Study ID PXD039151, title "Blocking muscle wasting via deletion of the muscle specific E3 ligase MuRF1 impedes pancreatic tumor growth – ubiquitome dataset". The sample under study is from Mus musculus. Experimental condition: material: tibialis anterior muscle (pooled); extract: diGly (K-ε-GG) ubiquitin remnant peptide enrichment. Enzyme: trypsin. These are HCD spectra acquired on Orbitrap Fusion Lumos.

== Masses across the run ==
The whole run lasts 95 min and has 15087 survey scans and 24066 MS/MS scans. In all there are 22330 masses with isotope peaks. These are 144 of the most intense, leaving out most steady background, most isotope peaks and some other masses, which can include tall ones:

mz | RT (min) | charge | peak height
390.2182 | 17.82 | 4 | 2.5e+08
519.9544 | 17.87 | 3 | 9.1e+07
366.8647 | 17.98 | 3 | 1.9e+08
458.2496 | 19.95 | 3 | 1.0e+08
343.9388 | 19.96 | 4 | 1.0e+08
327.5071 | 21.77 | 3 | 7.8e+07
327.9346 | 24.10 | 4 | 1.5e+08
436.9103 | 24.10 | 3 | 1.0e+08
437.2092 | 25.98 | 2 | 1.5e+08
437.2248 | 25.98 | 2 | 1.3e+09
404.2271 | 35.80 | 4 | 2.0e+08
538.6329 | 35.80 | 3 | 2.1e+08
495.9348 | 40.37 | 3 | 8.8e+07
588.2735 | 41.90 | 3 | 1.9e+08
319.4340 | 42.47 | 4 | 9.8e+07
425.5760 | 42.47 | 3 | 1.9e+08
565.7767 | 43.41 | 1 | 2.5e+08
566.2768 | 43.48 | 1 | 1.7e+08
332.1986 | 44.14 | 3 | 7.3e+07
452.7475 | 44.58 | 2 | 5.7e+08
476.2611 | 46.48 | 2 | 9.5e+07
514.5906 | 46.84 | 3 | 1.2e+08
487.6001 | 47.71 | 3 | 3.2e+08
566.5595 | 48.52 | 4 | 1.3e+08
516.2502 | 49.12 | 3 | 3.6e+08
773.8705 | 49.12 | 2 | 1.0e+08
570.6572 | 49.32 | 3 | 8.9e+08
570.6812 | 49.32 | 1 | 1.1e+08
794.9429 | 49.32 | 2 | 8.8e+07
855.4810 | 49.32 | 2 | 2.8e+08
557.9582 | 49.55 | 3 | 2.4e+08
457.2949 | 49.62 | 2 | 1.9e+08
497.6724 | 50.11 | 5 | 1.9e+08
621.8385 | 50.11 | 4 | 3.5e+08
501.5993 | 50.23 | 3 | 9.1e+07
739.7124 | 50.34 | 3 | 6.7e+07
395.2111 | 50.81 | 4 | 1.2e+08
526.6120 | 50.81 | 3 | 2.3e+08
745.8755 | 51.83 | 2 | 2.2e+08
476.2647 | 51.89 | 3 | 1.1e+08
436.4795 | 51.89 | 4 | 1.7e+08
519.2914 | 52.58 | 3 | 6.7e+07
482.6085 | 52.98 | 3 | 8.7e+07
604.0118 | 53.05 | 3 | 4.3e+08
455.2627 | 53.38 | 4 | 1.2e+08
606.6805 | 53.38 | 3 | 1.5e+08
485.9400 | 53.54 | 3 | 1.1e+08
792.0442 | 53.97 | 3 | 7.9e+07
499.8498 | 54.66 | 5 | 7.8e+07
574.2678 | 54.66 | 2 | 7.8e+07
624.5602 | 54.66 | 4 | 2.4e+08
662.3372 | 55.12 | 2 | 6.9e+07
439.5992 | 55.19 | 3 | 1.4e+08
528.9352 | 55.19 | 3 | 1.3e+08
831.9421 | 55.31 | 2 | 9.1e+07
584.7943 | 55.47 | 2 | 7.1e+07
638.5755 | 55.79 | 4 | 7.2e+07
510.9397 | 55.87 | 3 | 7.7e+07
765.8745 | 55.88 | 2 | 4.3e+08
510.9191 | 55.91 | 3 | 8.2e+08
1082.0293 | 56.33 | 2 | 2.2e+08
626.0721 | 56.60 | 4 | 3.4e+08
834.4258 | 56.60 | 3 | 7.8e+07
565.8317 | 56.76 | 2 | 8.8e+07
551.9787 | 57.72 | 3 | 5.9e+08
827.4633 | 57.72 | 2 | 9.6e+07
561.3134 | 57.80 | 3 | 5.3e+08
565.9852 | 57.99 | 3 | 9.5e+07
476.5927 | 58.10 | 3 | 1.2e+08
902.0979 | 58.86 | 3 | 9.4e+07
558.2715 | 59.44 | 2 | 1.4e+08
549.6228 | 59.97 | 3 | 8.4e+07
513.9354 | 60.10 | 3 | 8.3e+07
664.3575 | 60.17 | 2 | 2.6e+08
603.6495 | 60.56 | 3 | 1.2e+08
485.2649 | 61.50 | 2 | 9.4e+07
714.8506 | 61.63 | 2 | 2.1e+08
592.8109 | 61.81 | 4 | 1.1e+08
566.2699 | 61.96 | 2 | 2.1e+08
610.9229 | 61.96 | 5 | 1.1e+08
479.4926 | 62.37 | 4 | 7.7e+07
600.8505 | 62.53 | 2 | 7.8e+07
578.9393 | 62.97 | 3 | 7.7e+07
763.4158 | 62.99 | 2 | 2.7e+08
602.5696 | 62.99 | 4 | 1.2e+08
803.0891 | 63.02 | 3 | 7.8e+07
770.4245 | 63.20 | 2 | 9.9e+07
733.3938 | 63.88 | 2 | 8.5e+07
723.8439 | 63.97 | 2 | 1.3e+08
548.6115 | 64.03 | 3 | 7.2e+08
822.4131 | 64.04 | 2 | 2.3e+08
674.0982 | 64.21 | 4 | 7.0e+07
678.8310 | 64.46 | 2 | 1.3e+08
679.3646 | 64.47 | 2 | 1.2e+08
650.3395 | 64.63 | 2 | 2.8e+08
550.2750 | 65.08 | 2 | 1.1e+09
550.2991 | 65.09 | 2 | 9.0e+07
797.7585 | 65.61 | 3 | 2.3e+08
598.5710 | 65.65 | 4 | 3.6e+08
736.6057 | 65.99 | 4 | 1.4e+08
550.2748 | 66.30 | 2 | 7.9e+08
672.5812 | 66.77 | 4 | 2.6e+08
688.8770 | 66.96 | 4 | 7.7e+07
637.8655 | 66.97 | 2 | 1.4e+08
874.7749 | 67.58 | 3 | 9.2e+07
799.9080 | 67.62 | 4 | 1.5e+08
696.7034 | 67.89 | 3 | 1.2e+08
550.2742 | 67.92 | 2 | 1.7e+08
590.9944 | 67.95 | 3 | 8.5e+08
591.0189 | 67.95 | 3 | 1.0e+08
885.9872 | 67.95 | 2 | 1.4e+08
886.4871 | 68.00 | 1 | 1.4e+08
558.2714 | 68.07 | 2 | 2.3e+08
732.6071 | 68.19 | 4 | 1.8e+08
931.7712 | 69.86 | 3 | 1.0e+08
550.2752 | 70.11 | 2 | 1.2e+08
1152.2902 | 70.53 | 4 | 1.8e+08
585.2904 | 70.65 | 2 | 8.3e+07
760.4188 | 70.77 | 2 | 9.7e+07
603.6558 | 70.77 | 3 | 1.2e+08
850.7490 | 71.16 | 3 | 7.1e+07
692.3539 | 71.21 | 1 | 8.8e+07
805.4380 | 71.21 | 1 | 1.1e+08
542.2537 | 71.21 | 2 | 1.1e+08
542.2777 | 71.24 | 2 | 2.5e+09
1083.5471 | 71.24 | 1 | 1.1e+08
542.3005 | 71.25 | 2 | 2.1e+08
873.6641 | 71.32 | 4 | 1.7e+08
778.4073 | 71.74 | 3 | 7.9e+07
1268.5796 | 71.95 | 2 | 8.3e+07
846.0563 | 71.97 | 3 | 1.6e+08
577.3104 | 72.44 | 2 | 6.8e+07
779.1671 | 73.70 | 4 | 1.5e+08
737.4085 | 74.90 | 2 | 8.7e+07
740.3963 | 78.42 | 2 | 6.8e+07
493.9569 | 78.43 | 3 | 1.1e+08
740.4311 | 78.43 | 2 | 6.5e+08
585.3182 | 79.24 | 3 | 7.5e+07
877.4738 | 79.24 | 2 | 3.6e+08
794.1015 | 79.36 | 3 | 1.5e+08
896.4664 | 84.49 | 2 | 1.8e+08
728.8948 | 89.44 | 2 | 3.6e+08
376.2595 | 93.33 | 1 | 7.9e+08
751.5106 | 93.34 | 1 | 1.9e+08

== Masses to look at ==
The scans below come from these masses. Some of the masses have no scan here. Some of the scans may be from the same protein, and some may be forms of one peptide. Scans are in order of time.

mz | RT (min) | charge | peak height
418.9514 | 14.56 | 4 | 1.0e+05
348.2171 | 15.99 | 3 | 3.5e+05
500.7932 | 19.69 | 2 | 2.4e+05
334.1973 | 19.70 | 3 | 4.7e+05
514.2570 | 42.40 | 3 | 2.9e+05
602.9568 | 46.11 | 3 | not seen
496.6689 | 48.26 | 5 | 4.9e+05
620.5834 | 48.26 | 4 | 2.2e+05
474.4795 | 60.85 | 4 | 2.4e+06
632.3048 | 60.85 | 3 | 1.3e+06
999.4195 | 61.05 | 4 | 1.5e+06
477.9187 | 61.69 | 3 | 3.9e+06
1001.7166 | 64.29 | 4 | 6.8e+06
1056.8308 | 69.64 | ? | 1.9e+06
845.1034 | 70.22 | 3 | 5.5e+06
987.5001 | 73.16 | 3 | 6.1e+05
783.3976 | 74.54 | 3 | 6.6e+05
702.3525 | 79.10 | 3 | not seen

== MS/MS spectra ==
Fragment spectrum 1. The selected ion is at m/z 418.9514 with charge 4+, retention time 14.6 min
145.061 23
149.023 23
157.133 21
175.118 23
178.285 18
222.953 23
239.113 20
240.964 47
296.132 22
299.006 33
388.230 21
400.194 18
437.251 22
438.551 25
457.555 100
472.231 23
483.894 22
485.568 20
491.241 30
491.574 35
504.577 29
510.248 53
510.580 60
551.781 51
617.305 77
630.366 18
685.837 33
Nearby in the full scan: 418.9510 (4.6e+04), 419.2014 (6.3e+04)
Possible identities:
1. GSGTHMNDKDK(gg)NVR | 0.90
2. GSGTHMNDK(gg)DKNVR | 0.10
Source protein: Basigin (Bsg, P18572)
Fragment assignments, assuming the first:
- 175.118: y1
- 388.230: y3
- 630.366: y4
- 437.251: y6^2+
- 551.781: y8^2+
- 617.305: y9^2+
- 685.837: y10^2+
- 457.555: y10^3+
- 491.241: y11^3+
- 510.248: y12^3+
- 145.061: b2
- 239.113: int(TH)
- 296.132: int(GTH)
- 491.574: y11^3+ isotope
- 510.580: y12^3+ isotope

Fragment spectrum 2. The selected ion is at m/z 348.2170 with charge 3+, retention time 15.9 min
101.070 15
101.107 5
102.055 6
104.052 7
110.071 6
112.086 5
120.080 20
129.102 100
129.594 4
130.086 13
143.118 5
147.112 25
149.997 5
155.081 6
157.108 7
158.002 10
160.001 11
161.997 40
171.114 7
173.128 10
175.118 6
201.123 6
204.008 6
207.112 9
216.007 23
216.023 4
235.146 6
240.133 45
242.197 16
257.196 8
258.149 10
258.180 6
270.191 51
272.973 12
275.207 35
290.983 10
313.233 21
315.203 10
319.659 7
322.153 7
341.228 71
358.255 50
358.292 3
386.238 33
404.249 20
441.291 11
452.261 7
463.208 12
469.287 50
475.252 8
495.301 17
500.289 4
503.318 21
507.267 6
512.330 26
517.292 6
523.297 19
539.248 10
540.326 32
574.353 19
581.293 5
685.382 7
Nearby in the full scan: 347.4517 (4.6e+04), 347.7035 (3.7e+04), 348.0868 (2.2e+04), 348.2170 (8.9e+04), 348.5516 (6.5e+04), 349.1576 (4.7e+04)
Possible identities:
1. RIAQAVEKK | 0.99
Source protein: Beta-enolase (Eno3, P21550)
Fragment assignments:
- 147.112: y1
- 275.207: y2
- 404.249: y3
- 503.318: y4
- 574.353: y5
- 270.191: b2
- 341.228: b3
- 469.287: b4
- 235.146: b4^2+
- 540.326: b5
- 129.102: y1-H2O
- 130.086: y1-NH3
- 257.196: y2-H2O
- 258.180: y2-NH3
- 129.594: y2-NH3^2+
- 386.238: y3-H2O
- 685.382: y6-NH3
- 452.261: b4-NH3
- 523.297: b5-NH3
- 242.197: a2
- 313.233: a3
- 441.291: a4
- 512.330: a5
- 143.118: int(AV-CO)
- 171.114: int(AV)
- 101.070: Imm-Q
- 101.107: Imm-K
- 102.055: Imm-E
- 112.086: Imm-R-NH3

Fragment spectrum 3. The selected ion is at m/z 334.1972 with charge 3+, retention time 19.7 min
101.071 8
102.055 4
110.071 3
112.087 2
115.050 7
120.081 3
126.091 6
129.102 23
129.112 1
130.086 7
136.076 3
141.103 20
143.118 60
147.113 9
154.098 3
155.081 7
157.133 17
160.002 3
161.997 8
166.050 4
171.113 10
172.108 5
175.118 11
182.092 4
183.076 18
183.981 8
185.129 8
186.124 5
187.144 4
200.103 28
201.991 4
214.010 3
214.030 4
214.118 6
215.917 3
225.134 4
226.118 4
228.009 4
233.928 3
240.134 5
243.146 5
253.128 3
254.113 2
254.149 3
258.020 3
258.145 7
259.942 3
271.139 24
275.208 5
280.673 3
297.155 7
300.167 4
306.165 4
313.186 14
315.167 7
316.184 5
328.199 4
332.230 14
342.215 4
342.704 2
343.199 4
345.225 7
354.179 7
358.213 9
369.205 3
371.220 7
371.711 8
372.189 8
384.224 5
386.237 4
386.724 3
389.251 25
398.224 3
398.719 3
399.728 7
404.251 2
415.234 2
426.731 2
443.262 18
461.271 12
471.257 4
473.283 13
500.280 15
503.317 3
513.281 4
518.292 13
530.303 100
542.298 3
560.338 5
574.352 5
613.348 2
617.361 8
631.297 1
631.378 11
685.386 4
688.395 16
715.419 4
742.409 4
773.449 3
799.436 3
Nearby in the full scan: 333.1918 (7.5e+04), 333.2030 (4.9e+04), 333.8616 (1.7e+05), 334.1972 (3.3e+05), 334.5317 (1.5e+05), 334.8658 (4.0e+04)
Possible identities:
1. IAQAVEK(gg)K | 0.99
Source protein: Beta-enolase (Eno3, P21550)
Fragment assignments:
- 147.113: y1
- 389.251: y2
- 518.292: y3
- 617.361: y4
- 688.395: y5
- 185.129: b2
- 313.186: b3
- 384.224: b4
- 129.102: y1-H2O
- 130.086: y1-NH3
- 500.280: y3-H2O
- 799.436: y6-NH3
- 399.728: y6-H2O^2+
- 157.133: a2
- 101.071: Imm-Q
- 102.055: Imm-E

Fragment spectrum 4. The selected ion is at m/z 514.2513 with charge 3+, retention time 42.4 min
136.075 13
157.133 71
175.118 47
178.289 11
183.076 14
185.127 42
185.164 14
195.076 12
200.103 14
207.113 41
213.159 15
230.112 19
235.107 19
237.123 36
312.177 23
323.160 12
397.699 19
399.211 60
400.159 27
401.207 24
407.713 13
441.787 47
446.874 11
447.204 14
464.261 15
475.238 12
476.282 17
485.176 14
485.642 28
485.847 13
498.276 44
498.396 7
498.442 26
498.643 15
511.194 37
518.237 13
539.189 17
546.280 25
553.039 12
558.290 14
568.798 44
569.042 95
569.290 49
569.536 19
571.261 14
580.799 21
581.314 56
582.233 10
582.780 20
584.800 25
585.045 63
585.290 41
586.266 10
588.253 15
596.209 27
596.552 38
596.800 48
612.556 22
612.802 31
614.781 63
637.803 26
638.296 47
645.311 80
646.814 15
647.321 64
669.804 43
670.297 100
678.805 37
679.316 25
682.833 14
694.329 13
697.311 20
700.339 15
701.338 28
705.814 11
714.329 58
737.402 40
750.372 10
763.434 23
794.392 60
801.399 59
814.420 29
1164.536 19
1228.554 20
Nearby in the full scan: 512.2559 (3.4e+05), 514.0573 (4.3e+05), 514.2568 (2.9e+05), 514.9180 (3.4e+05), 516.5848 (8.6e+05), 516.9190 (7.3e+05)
Possible identities:
1. LAQSN(-nh3)GWGVM(ox)VSHR | 0.70
Source protein: Beta-enolase (Eno3, P21550) (or a close relative), if the peptide is right
Fragment assignments:
- 175.118: y1
- 312.177: y2
- 399.211: y3
- 498.276: y4
- 645.311: y5
- 323.160: y5^2+
- 801.399: y7
- 401.207: y7^2+
- 571.261: y10^2+
- 1228.554: y11
- 614.781: y11^2+
- 678.805: y12^2+
- 714.329: y13^2+
- 185.127: b2
- 581.314: y5-CH4SO
- 737.402: y7-CH4SO
- 582.780: y11-CH4SO^2+
- 669.804: y12-H2O^2+
- 670.297: y12-NH3^2+
- 705.814: y13-NH3^2+
- 157.133: a2

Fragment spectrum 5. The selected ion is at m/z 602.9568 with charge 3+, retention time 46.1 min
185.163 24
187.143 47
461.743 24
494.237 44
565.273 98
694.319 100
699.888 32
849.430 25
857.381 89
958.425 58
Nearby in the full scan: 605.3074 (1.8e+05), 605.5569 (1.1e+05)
Possible identities:
1. DKGKFC(cam)LTYEASMTR | 0.90
Source protein: Carnitine O-palmitoyltransferase 1, muscle isoform (Cpt1b, Q924X2)
Fragment assignments:
- 494.237: y4
- 565.273: y5
- 694.319: y6
- 857.381: y7
- 958.425: y8
- 849.430: b7

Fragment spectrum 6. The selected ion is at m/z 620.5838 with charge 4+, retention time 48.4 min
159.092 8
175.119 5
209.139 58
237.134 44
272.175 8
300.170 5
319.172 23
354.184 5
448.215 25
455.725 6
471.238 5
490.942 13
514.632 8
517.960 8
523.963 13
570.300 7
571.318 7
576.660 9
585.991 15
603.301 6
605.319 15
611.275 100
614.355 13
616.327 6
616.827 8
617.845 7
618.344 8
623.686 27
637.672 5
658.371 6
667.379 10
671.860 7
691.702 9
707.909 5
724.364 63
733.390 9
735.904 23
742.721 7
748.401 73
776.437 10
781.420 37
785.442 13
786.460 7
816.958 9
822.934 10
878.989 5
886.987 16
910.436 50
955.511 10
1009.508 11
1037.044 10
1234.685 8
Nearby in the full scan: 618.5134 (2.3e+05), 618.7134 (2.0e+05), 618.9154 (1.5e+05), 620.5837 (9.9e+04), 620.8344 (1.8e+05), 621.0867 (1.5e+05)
Possible identities:
1. HVAVYHKGRFFKVWLYEGSR | 0.99
Source protein: Carnitine O-palmitoyltransferase 1, muscle isoform (Cpt1b, Q924X2)
Fragment assignments:
- 175.119: y1
- 319.172: y3
- 448.215: y4
- 611.275: y5
- 724.364: y6
- 910.436: y7
- 455.725: y7^2+
- 1009.508: y8
- 822.934: y13^2+
- 886.987: y14^2+
- 955.511: y15^2+
- 1037.044: y16^2+
- 691.702: y16^3+
- 748.401: y18^3+
- 781.420: y19^3+
- 237.134: b2
- 570.300: b5
- 354.184: b6^2+
- 671.860: b11^2+
- 735.904: b12^2+
- 490.942: b12^3+
- 785.442: b13^2+
- 523.963: b13^3+
- 585.991: b14^3+
- 623.686: b15^3+
- 776.437: b13-H2O^2+
- 209.139: a2
- 616.327: prec-NH3^4+
- 272.175: int(WL-CO)
- 300.170: int(WL)
- 159.092: Imm-W

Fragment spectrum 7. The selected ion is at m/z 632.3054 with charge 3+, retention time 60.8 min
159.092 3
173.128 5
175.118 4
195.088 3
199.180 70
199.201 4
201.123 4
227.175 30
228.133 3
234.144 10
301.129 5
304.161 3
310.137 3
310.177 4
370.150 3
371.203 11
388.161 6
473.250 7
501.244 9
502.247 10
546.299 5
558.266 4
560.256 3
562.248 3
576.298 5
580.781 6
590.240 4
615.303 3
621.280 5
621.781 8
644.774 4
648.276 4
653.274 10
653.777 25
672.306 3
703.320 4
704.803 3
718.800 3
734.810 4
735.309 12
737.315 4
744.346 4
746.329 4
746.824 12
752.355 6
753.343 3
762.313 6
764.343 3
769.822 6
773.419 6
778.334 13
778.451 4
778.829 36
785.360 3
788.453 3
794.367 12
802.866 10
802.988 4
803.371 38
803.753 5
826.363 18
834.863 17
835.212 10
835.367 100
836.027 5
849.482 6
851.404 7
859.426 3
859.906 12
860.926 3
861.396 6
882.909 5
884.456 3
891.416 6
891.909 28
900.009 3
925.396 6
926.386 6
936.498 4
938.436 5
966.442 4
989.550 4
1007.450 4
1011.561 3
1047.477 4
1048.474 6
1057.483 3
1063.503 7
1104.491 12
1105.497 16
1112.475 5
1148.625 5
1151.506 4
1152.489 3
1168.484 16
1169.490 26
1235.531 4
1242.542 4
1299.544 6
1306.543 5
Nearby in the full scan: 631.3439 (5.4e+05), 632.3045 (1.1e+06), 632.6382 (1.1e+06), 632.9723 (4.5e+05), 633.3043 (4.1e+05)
Possible identities:
1. LLLSYHGWM(ox)FEMHSK | 0.95
Source protein: Carnitine O-palmitoyltransferase 1, muscle isoform (Cpt1b, Q924X2)
Fragment assignments:
- 234.144: y2
- 371.203: y3
- 502.247: y4
- 925.396: y7
- 1168.484: y9
- 653.274: y10^2+
- 734.810: y11^2+
- 778.334: y12^2+
- 834.863: y13^2+
- 891.416: y14^2+
- 227.175: b2
- 861.396: y7-CH4SO
- 1047.477: y8-CH4SO
- 1104.491: y9-CH4SO
- 621.280: y10-CH4SO^2+
- 644.774: y10-NH3^2+
- 746.329: y12-CH4SO^2+
- 769.822: y12-NH3^2+
- 802.866: y13-CH4SO^2+
- 826.363: y13-NH3^2+
- 882.909: y14-NH3^2+
- 199.180: a2
- 370.150: int(SYH-H2O)
- 388.161: int(SYH)
- 501.244: int(LSYH)
- 159.092: Imm-W
- 1105.497: y9-CH4SO isotope

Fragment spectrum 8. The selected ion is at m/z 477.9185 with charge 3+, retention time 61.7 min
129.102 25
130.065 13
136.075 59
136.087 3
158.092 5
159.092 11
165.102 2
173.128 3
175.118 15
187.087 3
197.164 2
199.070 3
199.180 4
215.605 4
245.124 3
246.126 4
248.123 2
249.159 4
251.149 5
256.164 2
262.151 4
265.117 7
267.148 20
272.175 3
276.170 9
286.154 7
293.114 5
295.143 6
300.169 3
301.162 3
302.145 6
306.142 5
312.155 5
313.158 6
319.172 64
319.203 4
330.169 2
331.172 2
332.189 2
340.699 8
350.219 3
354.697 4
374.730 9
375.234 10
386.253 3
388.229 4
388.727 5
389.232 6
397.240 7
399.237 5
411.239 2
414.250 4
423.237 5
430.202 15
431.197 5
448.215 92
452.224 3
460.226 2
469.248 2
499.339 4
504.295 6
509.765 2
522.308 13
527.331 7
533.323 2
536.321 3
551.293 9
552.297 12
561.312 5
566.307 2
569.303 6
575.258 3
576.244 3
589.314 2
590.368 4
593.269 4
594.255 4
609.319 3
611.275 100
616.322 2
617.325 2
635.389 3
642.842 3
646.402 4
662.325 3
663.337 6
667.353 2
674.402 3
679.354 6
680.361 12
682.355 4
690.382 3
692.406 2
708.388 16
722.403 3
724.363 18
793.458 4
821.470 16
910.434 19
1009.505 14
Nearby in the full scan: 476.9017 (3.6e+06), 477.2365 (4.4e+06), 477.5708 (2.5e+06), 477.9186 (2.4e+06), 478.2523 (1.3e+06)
Against scan 6, the neutral mass is about 1047.57 Da lighter. Recurring here: scan 6's y1, y3, y4, y5, y6, y7 and y8.
Possible identities:
1. FFKVWLYEGSR | 0.99
Source protein: Carnitine O-palmitoyltransferase 1, muscle isoform (Cpt1b, Q924X2)
Fragment assignments:
- 175.118: y1
- 262.151: y2
- 319.172: y3
- 448.215: y4
- 611.275: y5
- 306.142: y5^2+
- 724.363: y6
- 910.434: y7
- 1009.505: y8
- 569.303: y9^2+
- 642.842: y10^2+
- 295.143: b2
- 423.237: b3
- 522.308: b4
- 708.388: b5
- 354.697: b5^2+
- 821.470: b6
- 411.239: b6^2+
- 158.092: y1-NH3
- 245.124: y2-NH3
- 301.162: y3-H2O
- 302.145: y3-NH3
- 430.202: y4-H2O
- 215.605: y4-H2O^2+
- 593.269: y5-H2O
- 594.255: y5-NH3
- 504.295: b4-H2O
- 690.382: b5-H2O
- 267.148: a2
- 265.117: int(YE-CO)
- 272.175: int(WL-CO)
- 276.170: int(FK)
- 286.154: int(VW)
- 293.114: int(YE)
- 300.169: int(WL)
- 399.237: int(VWL)
- 414.250: int(KVW)
- 527.331: int(KVWL)
- 136.075: Imm-Y
- 159.092: Imm-W

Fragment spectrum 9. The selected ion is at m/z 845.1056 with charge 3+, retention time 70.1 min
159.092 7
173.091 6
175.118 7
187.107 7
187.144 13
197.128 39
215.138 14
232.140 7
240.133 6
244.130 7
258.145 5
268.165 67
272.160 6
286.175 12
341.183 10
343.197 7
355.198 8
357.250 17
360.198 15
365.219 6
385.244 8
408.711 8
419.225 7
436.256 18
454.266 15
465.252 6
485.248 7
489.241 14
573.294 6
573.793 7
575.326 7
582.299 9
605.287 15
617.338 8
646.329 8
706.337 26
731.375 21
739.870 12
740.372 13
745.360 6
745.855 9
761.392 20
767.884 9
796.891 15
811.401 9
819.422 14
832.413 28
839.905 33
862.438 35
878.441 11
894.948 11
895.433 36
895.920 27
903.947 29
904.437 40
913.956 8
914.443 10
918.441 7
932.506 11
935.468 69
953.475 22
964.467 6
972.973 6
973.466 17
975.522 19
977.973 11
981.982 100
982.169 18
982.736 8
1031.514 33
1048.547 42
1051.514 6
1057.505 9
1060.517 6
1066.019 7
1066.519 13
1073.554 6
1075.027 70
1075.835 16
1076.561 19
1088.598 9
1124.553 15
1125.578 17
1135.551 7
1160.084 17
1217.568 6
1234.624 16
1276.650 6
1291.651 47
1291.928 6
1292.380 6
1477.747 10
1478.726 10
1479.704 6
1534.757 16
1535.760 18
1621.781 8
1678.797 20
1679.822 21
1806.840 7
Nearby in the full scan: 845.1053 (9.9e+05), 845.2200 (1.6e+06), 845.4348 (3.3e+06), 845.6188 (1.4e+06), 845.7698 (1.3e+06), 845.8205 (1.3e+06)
Possible identities:
1. LTAVSVGVQGSGWGWLGFNKEQGR | 0.99
Source protein: Superoxide dismutase [Mn], mitochondrial (Sod2, P09671)
Fragment assignments:
- 175.118: y1
- 232.140: y2
- 360.198: y3
- 489.241: y4
- 617.338: y5
- 731.375: y6
- 878.441: y7
- 935.468: y8
- 1048.547: y9
- 1234.624: y10
- 1291.651: y11
- 646.329: y11^2+
- 1477.747: y12
- 1534.757: y13
- 767.884: y13^2+
- 1621.781: y14
- 811.401: y14^2+
- 1678.797: y15
- 839.905: y15^2+
- 1806.840: y16
- 903.947: y16^2+
- 953.475: y17^2+
- 981.982: y18^2+
- 1031.514: y19^2+
- 1075.027: y20^2+
- 1124.553: y21^2+
- 1160.084: y22^2+
- 215.138: b2
- 286.175: b3
- 385.244: b4
- 918.441: y8-NH3
- 895.433: y16-NH3^2+
- 972.973: y18-H2O^2+
- 973.466: y18-NH3^2+
- 1066.019: y20-H2O^2+
- 1066.519: y20-NH3^2+
- 197.128: b2-H2O
- 268.165: b3-H2O
- 454.266: b5-H2O
- 187.144: a2
- 357.250: a4
- 173.091: int(TA)
- 187.107: int(VS)
- 240.133: int(KE-H2O)
- 244.130: int(SVG)
- 258.145: int(KE)
- 272.160: int(TAV)
- 343.197: int(VSVG)
- 159.092: Imm-W
- 1535.760: y13 isotope

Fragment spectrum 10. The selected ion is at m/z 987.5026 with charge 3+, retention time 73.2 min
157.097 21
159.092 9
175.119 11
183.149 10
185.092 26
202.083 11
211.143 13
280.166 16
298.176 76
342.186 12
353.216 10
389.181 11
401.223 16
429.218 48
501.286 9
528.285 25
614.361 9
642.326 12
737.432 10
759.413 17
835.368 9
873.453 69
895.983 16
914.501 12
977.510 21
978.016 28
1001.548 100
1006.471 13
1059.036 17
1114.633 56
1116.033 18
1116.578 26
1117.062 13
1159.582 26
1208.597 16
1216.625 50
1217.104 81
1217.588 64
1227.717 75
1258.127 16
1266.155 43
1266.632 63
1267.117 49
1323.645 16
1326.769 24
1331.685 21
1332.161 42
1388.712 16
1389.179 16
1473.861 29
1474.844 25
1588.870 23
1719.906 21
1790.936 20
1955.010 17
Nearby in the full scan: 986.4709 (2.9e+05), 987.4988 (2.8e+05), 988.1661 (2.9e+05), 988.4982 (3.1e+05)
Possible identities:
1. SPLMVNSNYYAMDFVLIKNTNVQAAR picked at isotope +1 | 0.95
Source protein: Carnitine O-palmitoyltransferase 1, muscle isoform (Cpt1b, Q924X2)
Fragment assignments:
- 175.119: y1
- 759.413: y7
- 873.453: y8
- 1001.548: y9
- 501.286: y9^2+
- 1114.633: y10
- 1227.717: y11
- 614.361: y11^2+
- 1326.769: y12
- 1473.861: y13
- 737.432: y13^2+
- 1588.870: y14
- 1719.906: y15
- 1790.936: y16
- 895.983: y16^2+
- 977.510: y17^2+
- 1059.036: y18^2+
- 1159.582: y20^2+
- 1216.625: y21^2+
- 1266.155: y22^2+
- 1331.685: y23^2+
- 185.092: b2
- 298.176: b3
- 429.218: b4
- 528.285: b5
- 642.326: b6
- 1006.471: b9
- 1208.597: b21^2+
- 1258.127: b22^2+
- 280.166: b3-H2O
- 157.097: a2
- 401.223: a4
- 183.149: int(PL-CO)
- 202.083: int(NS)
- 211.143: int(PL)
- 342.186: int(PLM)
- 978.016: y17^2+ isotope

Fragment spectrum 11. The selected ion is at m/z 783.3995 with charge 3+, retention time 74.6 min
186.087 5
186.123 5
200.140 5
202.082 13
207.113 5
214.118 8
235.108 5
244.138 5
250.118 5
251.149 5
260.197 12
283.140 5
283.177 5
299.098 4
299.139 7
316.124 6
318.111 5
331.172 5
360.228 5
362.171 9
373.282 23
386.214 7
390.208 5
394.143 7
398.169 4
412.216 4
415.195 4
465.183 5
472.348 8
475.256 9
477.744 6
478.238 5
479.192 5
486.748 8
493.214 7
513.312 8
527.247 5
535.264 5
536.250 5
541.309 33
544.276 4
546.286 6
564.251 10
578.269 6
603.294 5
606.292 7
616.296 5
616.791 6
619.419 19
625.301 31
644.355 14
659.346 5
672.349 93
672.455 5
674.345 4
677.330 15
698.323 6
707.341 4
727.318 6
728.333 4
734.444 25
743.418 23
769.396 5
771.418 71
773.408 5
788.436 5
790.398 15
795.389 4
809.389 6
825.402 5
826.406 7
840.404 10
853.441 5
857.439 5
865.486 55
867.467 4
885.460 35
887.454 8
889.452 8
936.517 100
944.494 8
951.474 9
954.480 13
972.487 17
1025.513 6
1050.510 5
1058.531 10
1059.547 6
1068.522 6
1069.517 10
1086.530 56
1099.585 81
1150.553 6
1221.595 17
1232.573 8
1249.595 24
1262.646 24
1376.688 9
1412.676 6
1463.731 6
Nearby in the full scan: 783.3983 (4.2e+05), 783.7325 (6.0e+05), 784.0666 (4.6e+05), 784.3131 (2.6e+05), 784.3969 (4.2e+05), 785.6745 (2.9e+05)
Possible identities:
1. SRSPLMVNSNYYAMDFVLIK | 0.99
Source protein: Carnitine O-palmitoyltransferase 1, muscle isoform (Cpt1b, Q924X2)
Fragment assignments:
- 260.197: y2
- 373.282: y3
- 472.348: y4
- 619.419: y5
- 734.444: y6
- 865.486: y7
- 936.517: y8
- 1099.585: y9
- 1262.646: y10
- 1376.688: y11
- 1463.731: y12
- 244.138: b2
- 331.172: b3
- 541.309: b5
- 672.349: b6
- 771.418: b7
- 386.214: b7^2+
- 885.460: b8
- 972.487: b9
- 486.748: b9^2+
- 1086.530: b10
- 1249.595: b11
- 625.301: b11^2+
- 1412.676: b12
- 954.480: b9-H2O
- 477.744: b9-H2O^2+
- 478.238: b9-NH3^2+
- 1068.522: b10-H2O
- 1069.517: b10-NH3
- 535.264: b10-NH3^2+
- 1232.573: b11-NH3
- 616.296: b11-H2O^2+
- 616.791: b11-NH3^2+
- 698.323: b12-NH3^2+
- 513.312: a5
- 644.355: a6
- 743.418: a7
- 944.494: a9
- 1221.595: a11
- 186.123: int(VN-CO)
- 202.082: int(NS)
- 207.113: int(YA-CO)
- 214.118: int(VN)
- 235.108: int(YA)
- 316.124: int(NSN)
- 318.111: int(AMD)
- 360.228: int(FVL)
- 362.171: int(DFV)
- 394.143: int(MDF)
- 398.169: int(YYA)
- 415.195: int(VNSN)
- 465.183: int(AMDF)
- 475.256: int(DFVL)
- 493.214: int(MDFV)

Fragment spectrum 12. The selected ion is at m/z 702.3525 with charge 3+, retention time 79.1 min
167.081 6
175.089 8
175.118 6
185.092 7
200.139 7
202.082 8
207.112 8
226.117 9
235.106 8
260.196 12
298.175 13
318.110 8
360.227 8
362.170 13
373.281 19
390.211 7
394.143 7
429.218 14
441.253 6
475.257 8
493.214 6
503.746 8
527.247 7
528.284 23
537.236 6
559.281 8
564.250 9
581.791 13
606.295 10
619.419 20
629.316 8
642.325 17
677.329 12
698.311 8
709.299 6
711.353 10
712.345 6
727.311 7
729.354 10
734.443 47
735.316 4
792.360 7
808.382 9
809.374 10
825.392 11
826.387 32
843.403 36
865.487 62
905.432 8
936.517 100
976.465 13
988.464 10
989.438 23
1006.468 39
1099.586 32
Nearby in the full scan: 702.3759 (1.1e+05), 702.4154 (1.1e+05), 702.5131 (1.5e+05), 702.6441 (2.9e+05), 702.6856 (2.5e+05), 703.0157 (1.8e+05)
Compared with scan 11, this peptide measures about 243.14 Da lighter. Recurring here: that scan's y2, y3, y5, y6, y7, y8 and y9. Moved by the same mass: that scan's b5 to 298.175 (b3 here), b6 to 429.218 (b4 here), b7 to 528.284 (b5 here), b8 to 642.325 (b6 here), b9 to 729.354 (b7 here).
Possible identities:
1. SPLMVNSNYYAMDFVLIK | 0.95
Source protein: Carnitine O-palmitoyltransferase 1, muscle isoform (Cpt1b, Q924X2)
Fragment assignments:
- 260.196: y2
- 373.281: y3
- 619.419: y5
- 734.443: y6
- 865.487: y7
- 936.517: y8
- 1099.586: y9
- 185.092: b2
- 298.175: b3
- 429.218: b4
- 528.284: b5
- 642.325: b6
- 729.354: b7
- 843.403: b8
- 1006.468: b9
- 167.081: b2-H2O
- 711.353: b7-H2O
- 712.345: b7-NH3
- 825.392: b8-H2O
- 826.387: b8-NH3
- 988.464: b9-H2O
- 989.438: b9-NH3
- 202.082: int(NS)
- 207.112: int(YA-CO)
- 235.106: int(YA)
- 318.110: int(AMD)
- 360.227: int(FVL)
- 362.170: int(DFV)
- 394.143: int(MDF)
- 441.253: int(PLMV)
- 475.257: int(DFVL)
- 493.214: int(MDFV)

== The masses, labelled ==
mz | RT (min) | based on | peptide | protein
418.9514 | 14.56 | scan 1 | GSGTHMNDKDK(gg)NVR (site uncertain) | Bsg
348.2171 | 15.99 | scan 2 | RIAQAVEKK | Eno3
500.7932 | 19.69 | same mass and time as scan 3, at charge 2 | IAQAVEK(gg)K | Eno3
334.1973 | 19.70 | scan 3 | IAQAVEK(gg)K | Eno3
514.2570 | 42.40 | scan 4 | LAQSN(-nh3)GWGVM(ox)VSHR (uncertain) | Eno3 (or a close relative), if the peptide is right
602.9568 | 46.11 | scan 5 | DKGKFC(cam)LTYEASMTR | Cpt1b
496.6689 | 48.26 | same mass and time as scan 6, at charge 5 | HVAVYHKGRFFKVWLYEGSR | Cpt1b
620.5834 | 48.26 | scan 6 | HVAVYHKGRFFKVWLYEGSR | Cpt1b
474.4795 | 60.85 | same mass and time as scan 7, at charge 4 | LLLSYHGWM(ox)FEMHSK | Cpt1b
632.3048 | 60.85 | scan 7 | LLLSYHGWM(ox)FEMHSK | Cpt1b
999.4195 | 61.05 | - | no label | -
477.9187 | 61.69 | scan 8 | FFKVWLYEGSR | Cpt1b
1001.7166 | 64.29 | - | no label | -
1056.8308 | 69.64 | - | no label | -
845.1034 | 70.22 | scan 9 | LTAVSVGVQGSGWGWLGFNKEQGR | Sod2
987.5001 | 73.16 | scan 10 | SPLMVNSNYYAMDFVLIKNTNVQAAR picked at isotope +1 | Cpt1b
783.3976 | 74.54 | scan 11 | SRSPLMVNSNYYAMDFVLIK | Cpt1b
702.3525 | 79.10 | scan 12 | SPLMVNSNYYAMDFVLIK | Cpt1b

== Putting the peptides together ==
- Scans 2 and 3: 2 peptides of Beta-enolase (Eno3, P21550). These scans cover residues 327-335 of its 434 residues. Scan 4 may belong here too.
- Scans 5, 6, 7, 8, 10, 11 and 12: 7 peptides of Carnitine O-palmitoyltransferase 1, muscle isoform (Cpt1b, Q924X2). These scans cover residues 130-144, 246-273, 334-353 and 581-595 of its 772 residues.